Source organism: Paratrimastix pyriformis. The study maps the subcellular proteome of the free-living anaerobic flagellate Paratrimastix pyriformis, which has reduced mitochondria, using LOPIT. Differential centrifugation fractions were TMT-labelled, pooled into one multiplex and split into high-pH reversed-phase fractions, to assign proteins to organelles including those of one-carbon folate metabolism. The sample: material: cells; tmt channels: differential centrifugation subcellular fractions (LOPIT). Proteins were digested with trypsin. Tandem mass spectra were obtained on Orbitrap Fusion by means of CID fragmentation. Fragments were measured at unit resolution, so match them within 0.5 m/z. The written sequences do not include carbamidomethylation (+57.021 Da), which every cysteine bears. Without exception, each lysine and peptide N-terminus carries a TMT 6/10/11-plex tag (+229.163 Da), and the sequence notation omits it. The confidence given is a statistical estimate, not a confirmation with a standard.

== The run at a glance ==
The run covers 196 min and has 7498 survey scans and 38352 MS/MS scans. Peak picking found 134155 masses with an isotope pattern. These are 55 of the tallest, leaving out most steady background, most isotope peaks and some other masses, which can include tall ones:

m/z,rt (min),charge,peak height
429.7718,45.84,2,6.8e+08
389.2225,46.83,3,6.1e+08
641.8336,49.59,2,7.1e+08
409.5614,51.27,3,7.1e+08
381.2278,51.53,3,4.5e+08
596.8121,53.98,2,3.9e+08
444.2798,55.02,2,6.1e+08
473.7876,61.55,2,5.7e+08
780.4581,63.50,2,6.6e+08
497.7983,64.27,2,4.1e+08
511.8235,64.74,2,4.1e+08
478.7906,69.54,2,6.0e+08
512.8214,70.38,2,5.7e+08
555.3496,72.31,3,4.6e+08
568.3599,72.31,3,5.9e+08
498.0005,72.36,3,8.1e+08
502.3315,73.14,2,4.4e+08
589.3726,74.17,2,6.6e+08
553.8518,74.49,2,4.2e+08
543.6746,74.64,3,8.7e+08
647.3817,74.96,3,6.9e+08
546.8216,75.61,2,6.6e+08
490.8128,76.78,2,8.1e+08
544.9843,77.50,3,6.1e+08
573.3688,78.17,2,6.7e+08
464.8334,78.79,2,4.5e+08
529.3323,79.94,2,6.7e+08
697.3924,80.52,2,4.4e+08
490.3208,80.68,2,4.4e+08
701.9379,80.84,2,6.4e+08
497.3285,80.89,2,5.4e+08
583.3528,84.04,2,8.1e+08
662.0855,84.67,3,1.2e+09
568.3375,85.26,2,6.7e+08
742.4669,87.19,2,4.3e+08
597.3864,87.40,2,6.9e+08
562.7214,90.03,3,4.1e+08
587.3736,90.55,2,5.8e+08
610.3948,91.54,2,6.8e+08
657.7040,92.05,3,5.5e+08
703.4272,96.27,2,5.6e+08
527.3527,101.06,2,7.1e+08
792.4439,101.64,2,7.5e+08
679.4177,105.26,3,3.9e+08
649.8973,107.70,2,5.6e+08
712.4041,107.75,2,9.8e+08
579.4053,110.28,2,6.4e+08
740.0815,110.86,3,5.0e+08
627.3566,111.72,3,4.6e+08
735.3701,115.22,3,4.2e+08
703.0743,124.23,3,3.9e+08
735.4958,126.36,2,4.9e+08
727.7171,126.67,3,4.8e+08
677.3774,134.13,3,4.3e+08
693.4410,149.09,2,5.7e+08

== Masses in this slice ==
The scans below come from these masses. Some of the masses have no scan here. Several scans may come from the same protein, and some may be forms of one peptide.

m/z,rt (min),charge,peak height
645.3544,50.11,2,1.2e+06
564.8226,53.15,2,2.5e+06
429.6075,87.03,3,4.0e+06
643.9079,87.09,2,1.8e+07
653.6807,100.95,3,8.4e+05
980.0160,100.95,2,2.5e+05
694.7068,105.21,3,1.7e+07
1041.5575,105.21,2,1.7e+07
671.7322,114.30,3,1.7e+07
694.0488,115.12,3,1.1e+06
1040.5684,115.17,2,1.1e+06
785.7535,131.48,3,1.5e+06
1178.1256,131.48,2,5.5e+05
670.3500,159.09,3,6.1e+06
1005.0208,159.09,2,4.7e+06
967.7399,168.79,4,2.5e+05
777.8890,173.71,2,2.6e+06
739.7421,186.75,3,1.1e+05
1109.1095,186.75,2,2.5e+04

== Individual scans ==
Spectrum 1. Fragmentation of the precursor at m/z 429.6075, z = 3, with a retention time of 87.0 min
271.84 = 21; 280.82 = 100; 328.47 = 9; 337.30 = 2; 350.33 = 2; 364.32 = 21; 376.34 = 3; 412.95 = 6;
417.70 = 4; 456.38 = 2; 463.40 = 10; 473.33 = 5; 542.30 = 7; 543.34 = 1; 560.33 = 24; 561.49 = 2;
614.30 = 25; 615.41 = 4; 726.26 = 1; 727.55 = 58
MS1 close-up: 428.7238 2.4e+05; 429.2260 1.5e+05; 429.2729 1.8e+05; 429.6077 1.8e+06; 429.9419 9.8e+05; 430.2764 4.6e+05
Assignment: VVADIPSK (0.99)
Fragment ions: 280.82 = y(3)^2, 328.47 = y(4)-H2O^2, 364.32 = b(5)^2, 376.34 = y(1), 412.95 = b(6)^2, 463.40 = y(2), 560.33 = y(3), 561.49 = y(3) 13C, 614.30 = b(4), 615.41 = b(4) 13C, 727.55 = b(5)

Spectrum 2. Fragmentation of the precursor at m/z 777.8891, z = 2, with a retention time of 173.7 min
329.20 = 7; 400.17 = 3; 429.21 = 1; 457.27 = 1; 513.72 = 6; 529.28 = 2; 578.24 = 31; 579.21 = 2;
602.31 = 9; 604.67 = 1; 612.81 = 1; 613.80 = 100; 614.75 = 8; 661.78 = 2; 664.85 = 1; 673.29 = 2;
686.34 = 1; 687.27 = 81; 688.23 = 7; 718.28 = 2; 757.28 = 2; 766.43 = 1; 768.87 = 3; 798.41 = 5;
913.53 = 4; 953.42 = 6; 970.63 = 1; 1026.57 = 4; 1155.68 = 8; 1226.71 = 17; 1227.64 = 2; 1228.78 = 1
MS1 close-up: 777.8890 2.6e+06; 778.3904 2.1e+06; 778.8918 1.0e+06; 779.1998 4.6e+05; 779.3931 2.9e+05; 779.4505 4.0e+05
Assignment: DWAPVDLEAFY (0.99)
Fragment ions: 329.20 = y(2), 400.17 = y(3), 529.28 = y(4), 602.31 = b(3), 757.28 = y(6), 768.87 = parent-H2O^2, 798.41 = b(5), 913.53 = b(6), 953.42 = y(8), 1026.57 = b(7), 1155.68 = b(8), 1226.71 = b(9), 1227.64 = b(9) 13C

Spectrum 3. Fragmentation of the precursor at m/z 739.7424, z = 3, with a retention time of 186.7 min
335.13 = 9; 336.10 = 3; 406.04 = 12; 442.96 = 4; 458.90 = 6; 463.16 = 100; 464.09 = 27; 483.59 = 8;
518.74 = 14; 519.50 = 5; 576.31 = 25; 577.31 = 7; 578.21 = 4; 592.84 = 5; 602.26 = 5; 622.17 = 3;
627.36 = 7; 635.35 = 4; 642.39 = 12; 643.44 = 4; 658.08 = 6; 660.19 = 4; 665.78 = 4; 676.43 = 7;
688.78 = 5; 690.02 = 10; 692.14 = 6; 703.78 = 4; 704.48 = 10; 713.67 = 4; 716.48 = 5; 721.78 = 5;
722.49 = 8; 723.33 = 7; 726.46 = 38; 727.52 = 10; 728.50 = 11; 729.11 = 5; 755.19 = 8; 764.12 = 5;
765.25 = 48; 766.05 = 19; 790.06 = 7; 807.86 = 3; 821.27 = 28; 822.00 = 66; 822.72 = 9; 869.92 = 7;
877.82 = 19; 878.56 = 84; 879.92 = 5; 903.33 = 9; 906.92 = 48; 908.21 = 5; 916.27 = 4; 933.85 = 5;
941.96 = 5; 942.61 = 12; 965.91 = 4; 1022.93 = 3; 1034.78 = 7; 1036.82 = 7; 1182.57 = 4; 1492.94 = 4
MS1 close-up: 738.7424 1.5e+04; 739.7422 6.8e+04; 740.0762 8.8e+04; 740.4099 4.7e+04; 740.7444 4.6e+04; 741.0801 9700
Assignment: GNIIVPAAAFMDVLLGACR (0.99)
Fragment ions: 335.13 = y(2), 406.04 = y(3), 463.16 = y(4), 464.09 = y(4) 13C, 518.74 = b(9)^2, 576.31 = y(5), 577.31 = y(5) 13C, 627.36 = b(4), 658.08 = b(11)^2, 688.78 = y(13)-H2O^2, 726.46 = b(5), 727.52 = b(5) 13C, 765.25 = b(13)^2, 821.27 = b(14)^2, 877.82 = b(15)^2, 903.33 = y(8), 906.92 = b(16)^2, 941.96 = b(17)^2, 965.91 = y(18)^2

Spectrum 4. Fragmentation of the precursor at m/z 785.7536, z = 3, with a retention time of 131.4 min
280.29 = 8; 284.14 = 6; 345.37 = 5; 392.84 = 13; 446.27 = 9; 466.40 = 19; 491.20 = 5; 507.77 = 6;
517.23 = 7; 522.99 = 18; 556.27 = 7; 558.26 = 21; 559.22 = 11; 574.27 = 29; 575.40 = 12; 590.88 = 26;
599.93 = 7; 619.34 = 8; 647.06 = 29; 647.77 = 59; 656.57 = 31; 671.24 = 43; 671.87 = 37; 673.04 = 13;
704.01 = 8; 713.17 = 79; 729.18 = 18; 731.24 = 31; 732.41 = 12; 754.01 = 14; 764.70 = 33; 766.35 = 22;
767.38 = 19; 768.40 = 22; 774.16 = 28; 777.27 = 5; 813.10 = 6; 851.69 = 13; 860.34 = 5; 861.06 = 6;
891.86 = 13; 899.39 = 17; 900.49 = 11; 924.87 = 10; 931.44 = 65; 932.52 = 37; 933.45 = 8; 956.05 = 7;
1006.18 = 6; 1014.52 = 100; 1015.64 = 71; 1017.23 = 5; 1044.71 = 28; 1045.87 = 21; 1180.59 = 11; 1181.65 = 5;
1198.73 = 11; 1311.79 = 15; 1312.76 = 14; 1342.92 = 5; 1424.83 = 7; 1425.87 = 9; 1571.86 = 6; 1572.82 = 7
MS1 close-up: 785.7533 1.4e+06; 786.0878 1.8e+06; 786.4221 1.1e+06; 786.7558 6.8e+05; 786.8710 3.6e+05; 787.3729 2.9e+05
Assignment: LGDTDPADPSLIM(ox)PIGATGLR (0.99)
Fragment ions: 345.37 = y(3), 392.84 = y(8)^2, 446.27 = y(4), 466.40 = y(9)^2, 507.77 = b(8)^2, 517.23 = y(5), 522.99 = y(10)^2, 574.27 = y(6), 575.40 = y(6) 13C, 590.88 = b(10)-H2O^2, 599.93 = b(10)^2, 656.57 = b(11)^2, 671.24 = y(13)^2, 704.01 = b(12)-H2O^2, 713.17 = b(12)^2, 729.18 = y(14)^2, 731.24 = b(5), 732.41 = b(5) 13C, 764.70 = y(15)^2, 766.35 = y(8)-H2O, 777.27 = b(13)-H2O^2, 813.10 = y(16)^2, 891.86 = b(15)^2, 899.39 = b(7), 900.49 = b(7) 13C, 931.44 = y(9), 932.52 = y(9) 13C, 1006.18 = b(18)^2, 1014.52 = b(8), 1015.64 = b(8) 13C, 1044.71 = y(10), 1045.87 = y(10) 13C, 1180.59 = b(10)-H2O, 1181.65 = b(10)-H2O 13C, 1198.73 = b(10), 1311.79 = b(11), 1312.76 = b(11) 13C, 1424.83 = b(12), 1571.86 = b(13), 1572.82 = b(13) 13C

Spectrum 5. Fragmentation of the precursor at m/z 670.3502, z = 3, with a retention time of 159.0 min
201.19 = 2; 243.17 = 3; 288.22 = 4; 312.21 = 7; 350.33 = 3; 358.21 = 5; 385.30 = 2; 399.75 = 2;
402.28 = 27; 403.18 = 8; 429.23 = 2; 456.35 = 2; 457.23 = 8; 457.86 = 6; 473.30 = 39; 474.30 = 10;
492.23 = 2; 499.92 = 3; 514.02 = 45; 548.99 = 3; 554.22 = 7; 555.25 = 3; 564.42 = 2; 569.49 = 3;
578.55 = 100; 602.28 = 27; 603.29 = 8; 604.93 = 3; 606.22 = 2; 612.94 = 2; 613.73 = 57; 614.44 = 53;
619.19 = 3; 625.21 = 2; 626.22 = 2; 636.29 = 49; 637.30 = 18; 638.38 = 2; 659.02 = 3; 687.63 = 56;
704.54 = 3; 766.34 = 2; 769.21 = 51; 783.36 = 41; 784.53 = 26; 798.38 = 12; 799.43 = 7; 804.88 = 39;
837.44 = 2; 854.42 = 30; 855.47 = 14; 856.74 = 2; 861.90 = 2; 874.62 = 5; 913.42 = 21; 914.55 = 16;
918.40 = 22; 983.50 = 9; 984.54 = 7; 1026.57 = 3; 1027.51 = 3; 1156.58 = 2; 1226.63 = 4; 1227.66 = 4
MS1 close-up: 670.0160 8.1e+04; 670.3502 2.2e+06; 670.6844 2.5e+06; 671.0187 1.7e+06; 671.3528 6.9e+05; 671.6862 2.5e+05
Against scan 2, this peptide measures about 454.27 Da heavier. Recurring here: scan 2's b(3), b(5), b(6), b(7) and b(9). Moved by the same mass: scan 2's y(2) to 783.36 (y(6) here), y(3) to 854.42 (y(7) here), y(4) to 983.50 (y(8) here).
Assignment: DWAPVDLEAFYANLR (0.99)
Fragment ions: 288.22 = y(2), 402.28 = y(3), 403.18 = y(3) 13C, 457.23 = b(6)^2, 473.30 = y(4), 474.30 = y(4) 13C, 514.02 = b(7)^2, 548.99 = y(9)^2, 578.55 = b(8)^2, 602.28 = b(3), 603.29 = b(3) 13C, 604.93 = b(9)-H2O^2, 613.73 = b(9)^2, 636.29 = y(5), 637.30 = y(5) 13C, 687.63 = b(10)^2, 704.54 = y(12)^2, 766.34 = y(6)-NH3, 769.21 = b(11)^2, 783.36 = y(6), 784.53 = y(6) 13C, 798.38 = b(5), 799.43 = b(5) 13C, 804.88 = b(12)^2, 854.42 = y(7), 855.47 = y(7) 13C, 913.42 = b(6), 918.40 = b(14)^2, 983.50 = y(8), 1026.57 = b(7), 1226.63 = b(9)

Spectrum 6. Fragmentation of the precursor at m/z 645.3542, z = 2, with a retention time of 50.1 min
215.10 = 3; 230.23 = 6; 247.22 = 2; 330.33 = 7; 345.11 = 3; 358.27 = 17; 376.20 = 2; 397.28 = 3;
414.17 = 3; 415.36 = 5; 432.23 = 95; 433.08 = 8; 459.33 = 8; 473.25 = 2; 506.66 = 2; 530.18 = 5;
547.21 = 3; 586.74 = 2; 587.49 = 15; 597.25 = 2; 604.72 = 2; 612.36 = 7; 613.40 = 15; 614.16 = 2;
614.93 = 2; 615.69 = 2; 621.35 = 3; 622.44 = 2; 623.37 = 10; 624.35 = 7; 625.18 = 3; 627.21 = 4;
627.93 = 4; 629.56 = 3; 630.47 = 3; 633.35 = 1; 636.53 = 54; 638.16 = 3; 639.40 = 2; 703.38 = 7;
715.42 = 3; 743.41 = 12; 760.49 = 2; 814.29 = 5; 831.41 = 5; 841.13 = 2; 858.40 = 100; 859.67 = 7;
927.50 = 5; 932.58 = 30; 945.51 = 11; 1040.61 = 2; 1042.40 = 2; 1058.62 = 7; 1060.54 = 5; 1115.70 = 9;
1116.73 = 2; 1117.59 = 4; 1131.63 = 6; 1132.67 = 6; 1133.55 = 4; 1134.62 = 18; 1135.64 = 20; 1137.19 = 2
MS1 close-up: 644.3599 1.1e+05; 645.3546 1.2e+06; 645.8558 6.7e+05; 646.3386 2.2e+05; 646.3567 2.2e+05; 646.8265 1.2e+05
Assignment: QTQGVDSIGR (0.99)
Fragment ions: 215.10 = y(2)-NH3, 330.33 = a(1), 345.11 = y(3), 358.27 = b(1), 415.36 = y(4)-NH3, 432.23 = y(4), 433.08 = y(4) 13C, 459.33 = b(2), 547.21 = y(5), 587.49 = b(3), 636.53 = parent-H2O^2, 703.38 = y(7), 715.42 = a(5), 743.41 = b(5), 831.41 = y(8), 858.40 = b(6), 927.50 = b(7)-H2O, 932.58 = y(9), 945.51 = b(7), 1040.61 = b(8)-H2O, 1058.62 = b(8), 1115.70 = b(9), 1116.73 = b(9) 13C

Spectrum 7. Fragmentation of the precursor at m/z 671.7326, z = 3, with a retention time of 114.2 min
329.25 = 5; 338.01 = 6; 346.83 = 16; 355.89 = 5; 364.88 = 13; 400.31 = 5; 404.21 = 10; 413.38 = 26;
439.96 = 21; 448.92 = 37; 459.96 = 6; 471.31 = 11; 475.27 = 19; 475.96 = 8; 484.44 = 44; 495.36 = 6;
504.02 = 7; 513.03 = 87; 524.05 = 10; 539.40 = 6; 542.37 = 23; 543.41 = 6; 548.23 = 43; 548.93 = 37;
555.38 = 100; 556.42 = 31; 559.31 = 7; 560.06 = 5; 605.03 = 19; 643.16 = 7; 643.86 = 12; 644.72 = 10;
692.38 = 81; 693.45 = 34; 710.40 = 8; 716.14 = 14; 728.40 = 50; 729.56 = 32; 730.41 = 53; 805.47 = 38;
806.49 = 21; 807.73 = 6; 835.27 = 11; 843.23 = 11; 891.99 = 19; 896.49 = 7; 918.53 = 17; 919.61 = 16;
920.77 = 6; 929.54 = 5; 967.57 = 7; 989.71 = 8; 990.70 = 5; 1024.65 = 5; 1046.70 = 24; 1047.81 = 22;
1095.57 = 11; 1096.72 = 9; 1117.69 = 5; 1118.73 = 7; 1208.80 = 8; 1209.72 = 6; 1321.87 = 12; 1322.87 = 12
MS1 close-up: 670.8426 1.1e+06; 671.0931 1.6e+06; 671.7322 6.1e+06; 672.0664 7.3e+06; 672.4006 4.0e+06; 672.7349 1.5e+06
Assignment: VAAAEGPAAGALLHPLLGR (0.99)
Fragment ions: 329.25 = b(1), 346.83 = y(6)^2, 364.88 = b(6)^2, 400.31 = b(2), 413.38 = b(7)^2, 459.96 = y(8)^2, 471.31 = b(3), 475.27 = b(9)-H2O^2, 484.44 = b(9)^2, 495.36 = y(9)^2, 513.03 = b(10)^2, 524.05 = y(10)^2, 539.40 = b(11)-H2O^2, 542.37 = b(4), 543.41 = b(4) 13C, 548.23 = b(11)^2, 555.38 = y(5), 556.42 = y(5) 13C, 559.31 = y(11)^2, 605.03 = b(12)^2, 643.86 = y(13)^2, 692.38 = y(6), 693.45 = y(6) 13C, 710.40 = b(6)-H2O, 728.40 = b(6), 730.41 = b(14)^2, 805.47 = y(7), 806.49 = y(7) 13C, 835.27 = b(16)^2, 843.23 = y(18)^2, 891.99 = b(17)^2, 896.49 = b(8), 918.53 = y(8), 967.57 = b(9), 989.71 = y(9), 990.70 = y(9) 13C, 1024.65 = b(10), 1046.70 = y(10), 1095.57 = b(11), 1096.72 = b(11) 13C, 1117.69 = y(11), 1208.80 = b(12), 1209.72 = b(12) 13C, 1321.87 = b(13), 1322.87 = b(13) 13C

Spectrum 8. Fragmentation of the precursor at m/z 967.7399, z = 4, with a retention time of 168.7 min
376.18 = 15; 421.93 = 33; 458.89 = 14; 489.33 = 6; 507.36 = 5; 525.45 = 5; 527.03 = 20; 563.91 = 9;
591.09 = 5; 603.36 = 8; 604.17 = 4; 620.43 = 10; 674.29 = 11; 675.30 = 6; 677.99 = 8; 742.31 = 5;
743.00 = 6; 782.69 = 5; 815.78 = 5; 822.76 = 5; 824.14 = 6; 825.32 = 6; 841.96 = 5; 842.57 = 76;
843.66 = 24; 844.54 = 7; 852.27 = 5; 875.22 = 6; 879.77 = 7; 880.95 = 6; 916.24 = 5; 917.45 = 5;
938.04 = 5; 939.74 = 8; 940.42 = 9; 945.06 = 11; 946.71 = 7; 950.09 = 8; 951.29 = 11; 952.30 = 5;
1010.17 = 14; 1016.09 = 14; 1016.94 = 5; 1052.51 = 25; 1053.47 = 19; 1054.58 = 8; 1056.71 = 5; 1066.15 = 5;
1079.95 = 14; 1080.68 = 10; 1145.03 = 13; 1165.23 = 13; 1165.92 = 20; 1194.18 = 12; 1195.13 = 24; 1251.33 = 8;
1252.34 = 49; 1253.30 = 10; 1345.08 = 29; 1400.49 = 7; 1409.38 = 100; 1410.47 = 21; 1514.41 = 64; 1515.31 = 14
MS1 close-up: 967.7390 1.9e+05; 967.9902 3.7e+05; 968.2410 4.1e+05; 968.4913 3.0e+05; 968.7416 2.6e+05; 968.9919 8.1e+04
Assignment: HSAMMEPILDEFQEAAEEVDWQPLPAANIK (0.99)
Fragment ions: 376.18 = y(1), 421.93 = y(6)^2, 458.89 = b(6)^2, 489.33 = y(2), 527.03 = y(8)^2, 563.91 = b(8)^2, 603.36 = y(3), 620.43 = b(9)^2, 674.29 = y(4), 675.30 = y(4) 13C, 677.99 = b(10)^2, 742.31 = b(11)^2, 815.78 = b(12)^2, 842.57 = y(6), 843.66 = y(6) 13C, 879.77 = b(13)^2, 916.24 = b(6), 1052.51 = y(8), 1053.47 = y(8) 13C, 1079.95 = b(17)^2, 1194.18 = b(19)^2, 1251.33 = b(20)^2, 1345.08 = b(21)^2

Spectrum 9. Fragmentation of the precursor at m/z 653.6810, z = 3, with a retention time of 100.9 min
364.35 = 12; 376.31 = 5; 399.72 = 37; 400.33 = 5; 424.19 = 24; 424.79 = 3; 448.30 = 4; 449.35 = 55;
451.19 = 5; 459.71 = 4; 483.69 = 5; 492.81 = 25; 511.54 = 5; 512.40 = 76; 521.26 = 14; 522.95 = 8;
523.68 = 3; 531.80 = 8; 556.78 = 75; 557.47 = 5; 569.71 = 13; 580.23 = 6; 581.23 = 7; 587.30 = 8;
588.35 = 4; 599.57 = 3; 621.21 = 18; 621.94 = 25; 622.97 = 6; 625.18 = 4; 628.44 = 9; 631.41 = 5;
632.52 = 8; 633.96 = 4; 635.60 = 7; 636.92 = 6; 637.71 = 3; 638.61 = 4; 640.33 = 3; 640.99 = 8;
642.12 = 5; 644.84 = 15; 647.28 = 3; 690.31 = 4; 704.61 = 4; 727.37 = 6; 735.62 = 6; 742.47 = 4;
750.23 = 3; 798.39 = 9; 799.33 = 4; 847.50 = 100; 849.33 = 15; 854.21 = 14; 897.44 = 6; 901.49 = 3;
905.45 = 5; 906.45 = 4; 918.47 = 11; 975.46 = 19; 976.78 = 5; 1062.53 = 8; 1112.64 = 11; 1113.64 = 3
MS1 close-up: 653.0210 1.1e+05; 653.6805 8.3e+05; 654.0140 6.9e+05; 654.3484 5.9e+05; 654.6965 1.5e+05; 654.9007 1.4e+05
Assignment: APVMVAVSGAPVAEM(ox)ER (0.99)
Fragment ions: 364.35 = b(5)^2, 399.72 = b(6)^2, 424.19 = y(7)^2, 449.35 = b(7)^2, 451.19 = y(3), 459.71 = y(8)^2, 492.81 = b(8)^2, 512.40 = b(9)-H2O^2, 521.26 = b(9)^2, 522.95 = y(10)-H2O^2, 531.80 = y(10)^2, 556.78 = b(10)^2, 580.23 = y(4), 628.44 = b(4), 727.37 = b(5), 798.39 = b(6), 799.33 = b(6) 13C, 847.50 = y(7), 918.47 = y(8), 975.46 = y(9), 1062.53 = y(10), 1112.64 = b(10), 1113.64 = b(10) 13C

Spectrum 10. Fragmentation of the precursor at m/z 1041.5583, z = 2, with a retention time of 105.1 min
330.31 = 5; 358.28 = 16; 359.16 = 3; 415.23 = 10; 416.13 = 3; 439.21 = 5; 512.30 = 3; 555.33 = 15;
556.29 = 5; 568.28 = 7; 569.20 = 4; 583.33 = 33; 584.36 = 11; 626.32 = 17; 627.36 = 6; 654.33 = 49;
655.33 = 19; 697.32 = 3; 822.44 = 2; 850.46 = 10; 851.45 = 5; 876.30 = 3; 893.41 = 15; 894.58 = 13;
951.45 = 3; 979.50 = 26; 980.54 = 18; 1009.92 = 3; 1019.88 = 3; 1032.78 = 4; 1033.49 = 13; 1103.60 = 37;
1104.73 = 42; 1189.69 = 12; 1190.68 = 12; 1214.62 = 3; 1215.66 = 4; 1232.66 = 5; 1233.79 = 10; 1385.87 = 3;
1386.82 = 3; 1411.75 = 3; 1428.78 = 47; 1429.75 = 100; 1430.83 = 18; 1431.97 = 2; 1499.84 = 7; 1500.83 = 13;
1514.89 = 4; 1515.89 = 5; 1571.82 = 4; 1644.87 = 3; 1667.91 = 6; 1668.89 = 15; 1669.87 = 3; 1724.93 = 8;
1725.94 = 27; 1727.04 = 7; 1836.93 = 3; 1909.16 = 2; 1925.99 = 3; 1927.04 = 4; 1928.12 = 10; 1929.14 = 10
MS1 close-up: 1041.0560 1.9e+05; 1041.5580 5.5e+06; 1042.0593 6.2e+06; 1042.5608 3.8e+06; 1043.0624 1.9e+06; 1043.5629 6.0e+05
Assignment: QGPAAPVEPLPVEEYTR (0.99)
Fragment ions: 330.31 = a(1), 358.28 = b(1), 359.16 = b(1) 13C, 415.23 = b(2), 416.13 = b(2) 13C, 439.21 = y(3), 512.30 = b(3), 555.33 = a(4), 568.28 = y(4), 569.20 = y(4) 13C, 583.33 = b(4), 584.36 = b(4) 13C, 626.32 = a(5), 654.33 = b(5), 655.33 = b(5) 13C, 697.32 = y(5), 822.44 = a(7), 850.46 = b(7), 851.45 = b(7) 13C, 876.30 = y(7)-NH3, 893.41 = y(7), 951.45 = a(8), 979.50 = b(8), 980.54 = b(8) 13C, 1032.78 = parent-H2O^2, 1033.49 = parent-NH3^2, 1103.60 = y(9), 1189.69 = b(10), 1214.62 = y(10)-H2O, 1215.66 = y(10)-NH3, 1232.66 = y(10), 1385.87 = b(12), 1386.82 = b(12) 13C, 1411.75 = y(12)-NH3, 1428.78 = y(12), 1499.84 = y(13), 1514.89 = b(13), 1667.91 = y(15), 1724.93 = y(16)

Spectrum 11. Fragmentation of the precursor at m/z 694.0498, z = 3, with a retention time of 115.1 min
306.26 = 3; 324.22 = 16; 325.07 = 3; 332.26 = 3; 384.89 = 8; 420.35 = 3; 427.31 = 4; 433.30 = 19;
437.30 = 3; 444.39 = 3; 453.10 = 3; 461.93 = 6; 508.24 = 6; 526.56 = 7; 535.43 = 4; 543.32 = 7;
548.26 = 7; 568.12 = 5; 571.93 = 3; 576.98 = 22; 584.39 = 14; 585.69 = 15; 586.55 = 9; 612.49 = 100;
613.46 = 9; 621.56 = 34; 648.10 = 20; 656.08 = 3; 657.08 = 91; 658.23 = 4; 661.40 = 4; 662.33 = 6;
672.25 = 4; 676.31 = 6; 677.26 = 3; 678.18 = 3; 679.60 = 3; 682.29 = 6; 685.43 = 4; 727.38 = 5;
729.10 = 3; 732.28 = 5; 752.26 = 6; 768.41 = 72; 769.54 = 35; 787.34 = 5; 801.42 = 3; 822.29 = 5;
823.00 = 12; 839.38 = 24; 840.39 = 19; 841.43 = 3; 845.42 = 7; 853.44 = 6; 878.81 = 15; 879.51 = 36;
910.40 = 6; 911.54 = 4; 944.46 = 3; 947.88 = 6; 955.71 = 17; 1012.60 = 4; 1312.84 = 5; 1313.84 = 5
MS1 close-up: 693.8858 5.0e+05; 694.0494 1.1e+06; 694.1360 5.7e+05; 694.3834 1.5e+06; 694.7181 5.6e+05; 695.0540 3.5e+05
Assignment: IQLPATSETAAPYAIHPA (0.99)
Fragment ions: 324.22 = y(3), 437.30 = y(4), 508.24 = y(5), 576.98 = b(9)-H2O^2, 584.39 = b(3), 585.69 = b(9)^2, 612.49 = b(10)-H2O^2, 621.56 = b(10)^2, 648.10 = b(11)-H2O^2, 657.08 = b(11)^2, 768.41 = y(7), 769.54 = y(7) 13C, 839.38 = y(8), 853.44 = b(6), 878.81 = b(15)^2, 910.40 = y(9), 911.54 = y(9) 13C, 1312.84 = b(11), 1313.84 = b(11) 13C

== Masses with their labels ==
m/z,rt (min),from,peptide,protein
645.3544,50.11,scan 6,QTQGVDSIGR,Narbonolide/10-deoxymethynolide synthase PikA1 (A0ABQ8U9J5)
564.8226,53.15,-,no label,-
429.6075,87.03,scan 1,VVADIPSK,Narbonolide/10-deoxymethynolide synthase PikA1 (A0ABQ8U9J5)
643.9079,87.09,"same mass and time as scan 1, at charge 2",VVADIPSK,Narbonolide/10-deoxymethynolide synthase PikA1 (A0ABQ8U9J5)
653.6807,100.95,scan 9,APVMVAVSGAPVAEM(ox)ER,Narbonolide/10-deoxymethynolide synthase PikA1 (A0ABQ8U9J5)
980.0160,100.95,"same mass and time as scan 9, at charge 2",APVMVAVSGAPVAEM(ox)ER,Narbonolide/10-deoxymethynolide synthase PikA1 (A0ABQ8U9J5)
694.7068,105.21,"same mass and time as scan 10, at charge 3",QGPAAPVEPLPVEEYTR,Narbonolide/10-deoxymethynolide synthase PikA1 (A0ABQ8U9J5)
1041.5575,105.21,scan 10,QGPAAPVEPLPVEEYTR,Narbonolide/10-deoxymethynolide synthase PikA1 (A0ABQ8U9J5)
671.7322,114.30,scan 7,VAAAEGPAAGALLHPLLGR,Narbonolide/10-deoxymethynolide synthase PikA1 (A0ABQ8U9J5)
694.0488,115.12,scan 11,IQLPATSETAAPYAIHPA,Narbonolide/10-deoxymethynolide synthase PikA1 (A0ABQ8U9J5)
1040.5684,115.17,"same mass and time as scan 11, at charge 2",IQLPATSETAAPYAIHPA,Narbonolide/10-deoxymethynolide synthase PikA1 (A0ABQ8U9J5)
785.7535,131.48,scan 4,LGDTDPADPSLIM(ox)PIGATGLR,Narbonolide/10-deoxymethynolide synthase PikA1 (A0ABQ8U9J5)
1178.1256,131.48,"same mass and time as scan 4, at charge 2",LGDTDPADPSLIM(ox)PIGATGLR,Narbonolide/10-deoxymethynolide synthase PikA1 (A0ABQ8U9J5)
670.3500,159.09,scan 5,DWAPVDLEAFYANLR,Narbonolide/10-deoxymethynolide synthase PikA1 (A0ABQ8U9J5)
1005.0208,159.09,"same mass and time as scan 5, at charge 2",DWAPVDLEAFYANLR,Narbonolide/10-deoxymethynolide synthase PikA1 (A0ABQ8U9J5)
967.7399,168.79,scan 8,HSAMMEPILDEFQEAAEEVDWQPLPAANIK,Narbonolide/10-deoxymethynolide synthase PikA1 (A0ABQ8U9J5)
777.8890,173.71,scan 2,DWAPVDLEAFY,Narbonolide/10-deoxymethynolide synthase PikA1 (A0ABQ8U9J5)
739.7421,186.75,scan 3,GNIIVPAAAFMDVLLGACR,Narbonolide/10-deoxymethynolide synthase PikA1 (A0ABQ8U9J5)
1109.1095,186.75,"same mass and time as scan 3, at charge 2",GNIIVPAAAFMDVLLGACR,Narbonolide/10-deoxymethynolide synthase PikA1 (A0ABQ8U9J5)

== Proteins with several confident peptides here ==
- Scans 1, 2, 3, 4, 5, 6, 7, 8, 9, 10 and 11: 11 peptides of Narbonolide/10-deoxymethynolide synthase PikA1 (PAPYR_8948, A0ABQ8U9J5). These scans cover residues 3494-3510, 3563-3592, 3745-3771, 3796-3814, 3888-3919, 3936-3963 and 3980-4000 of its 17079 residues.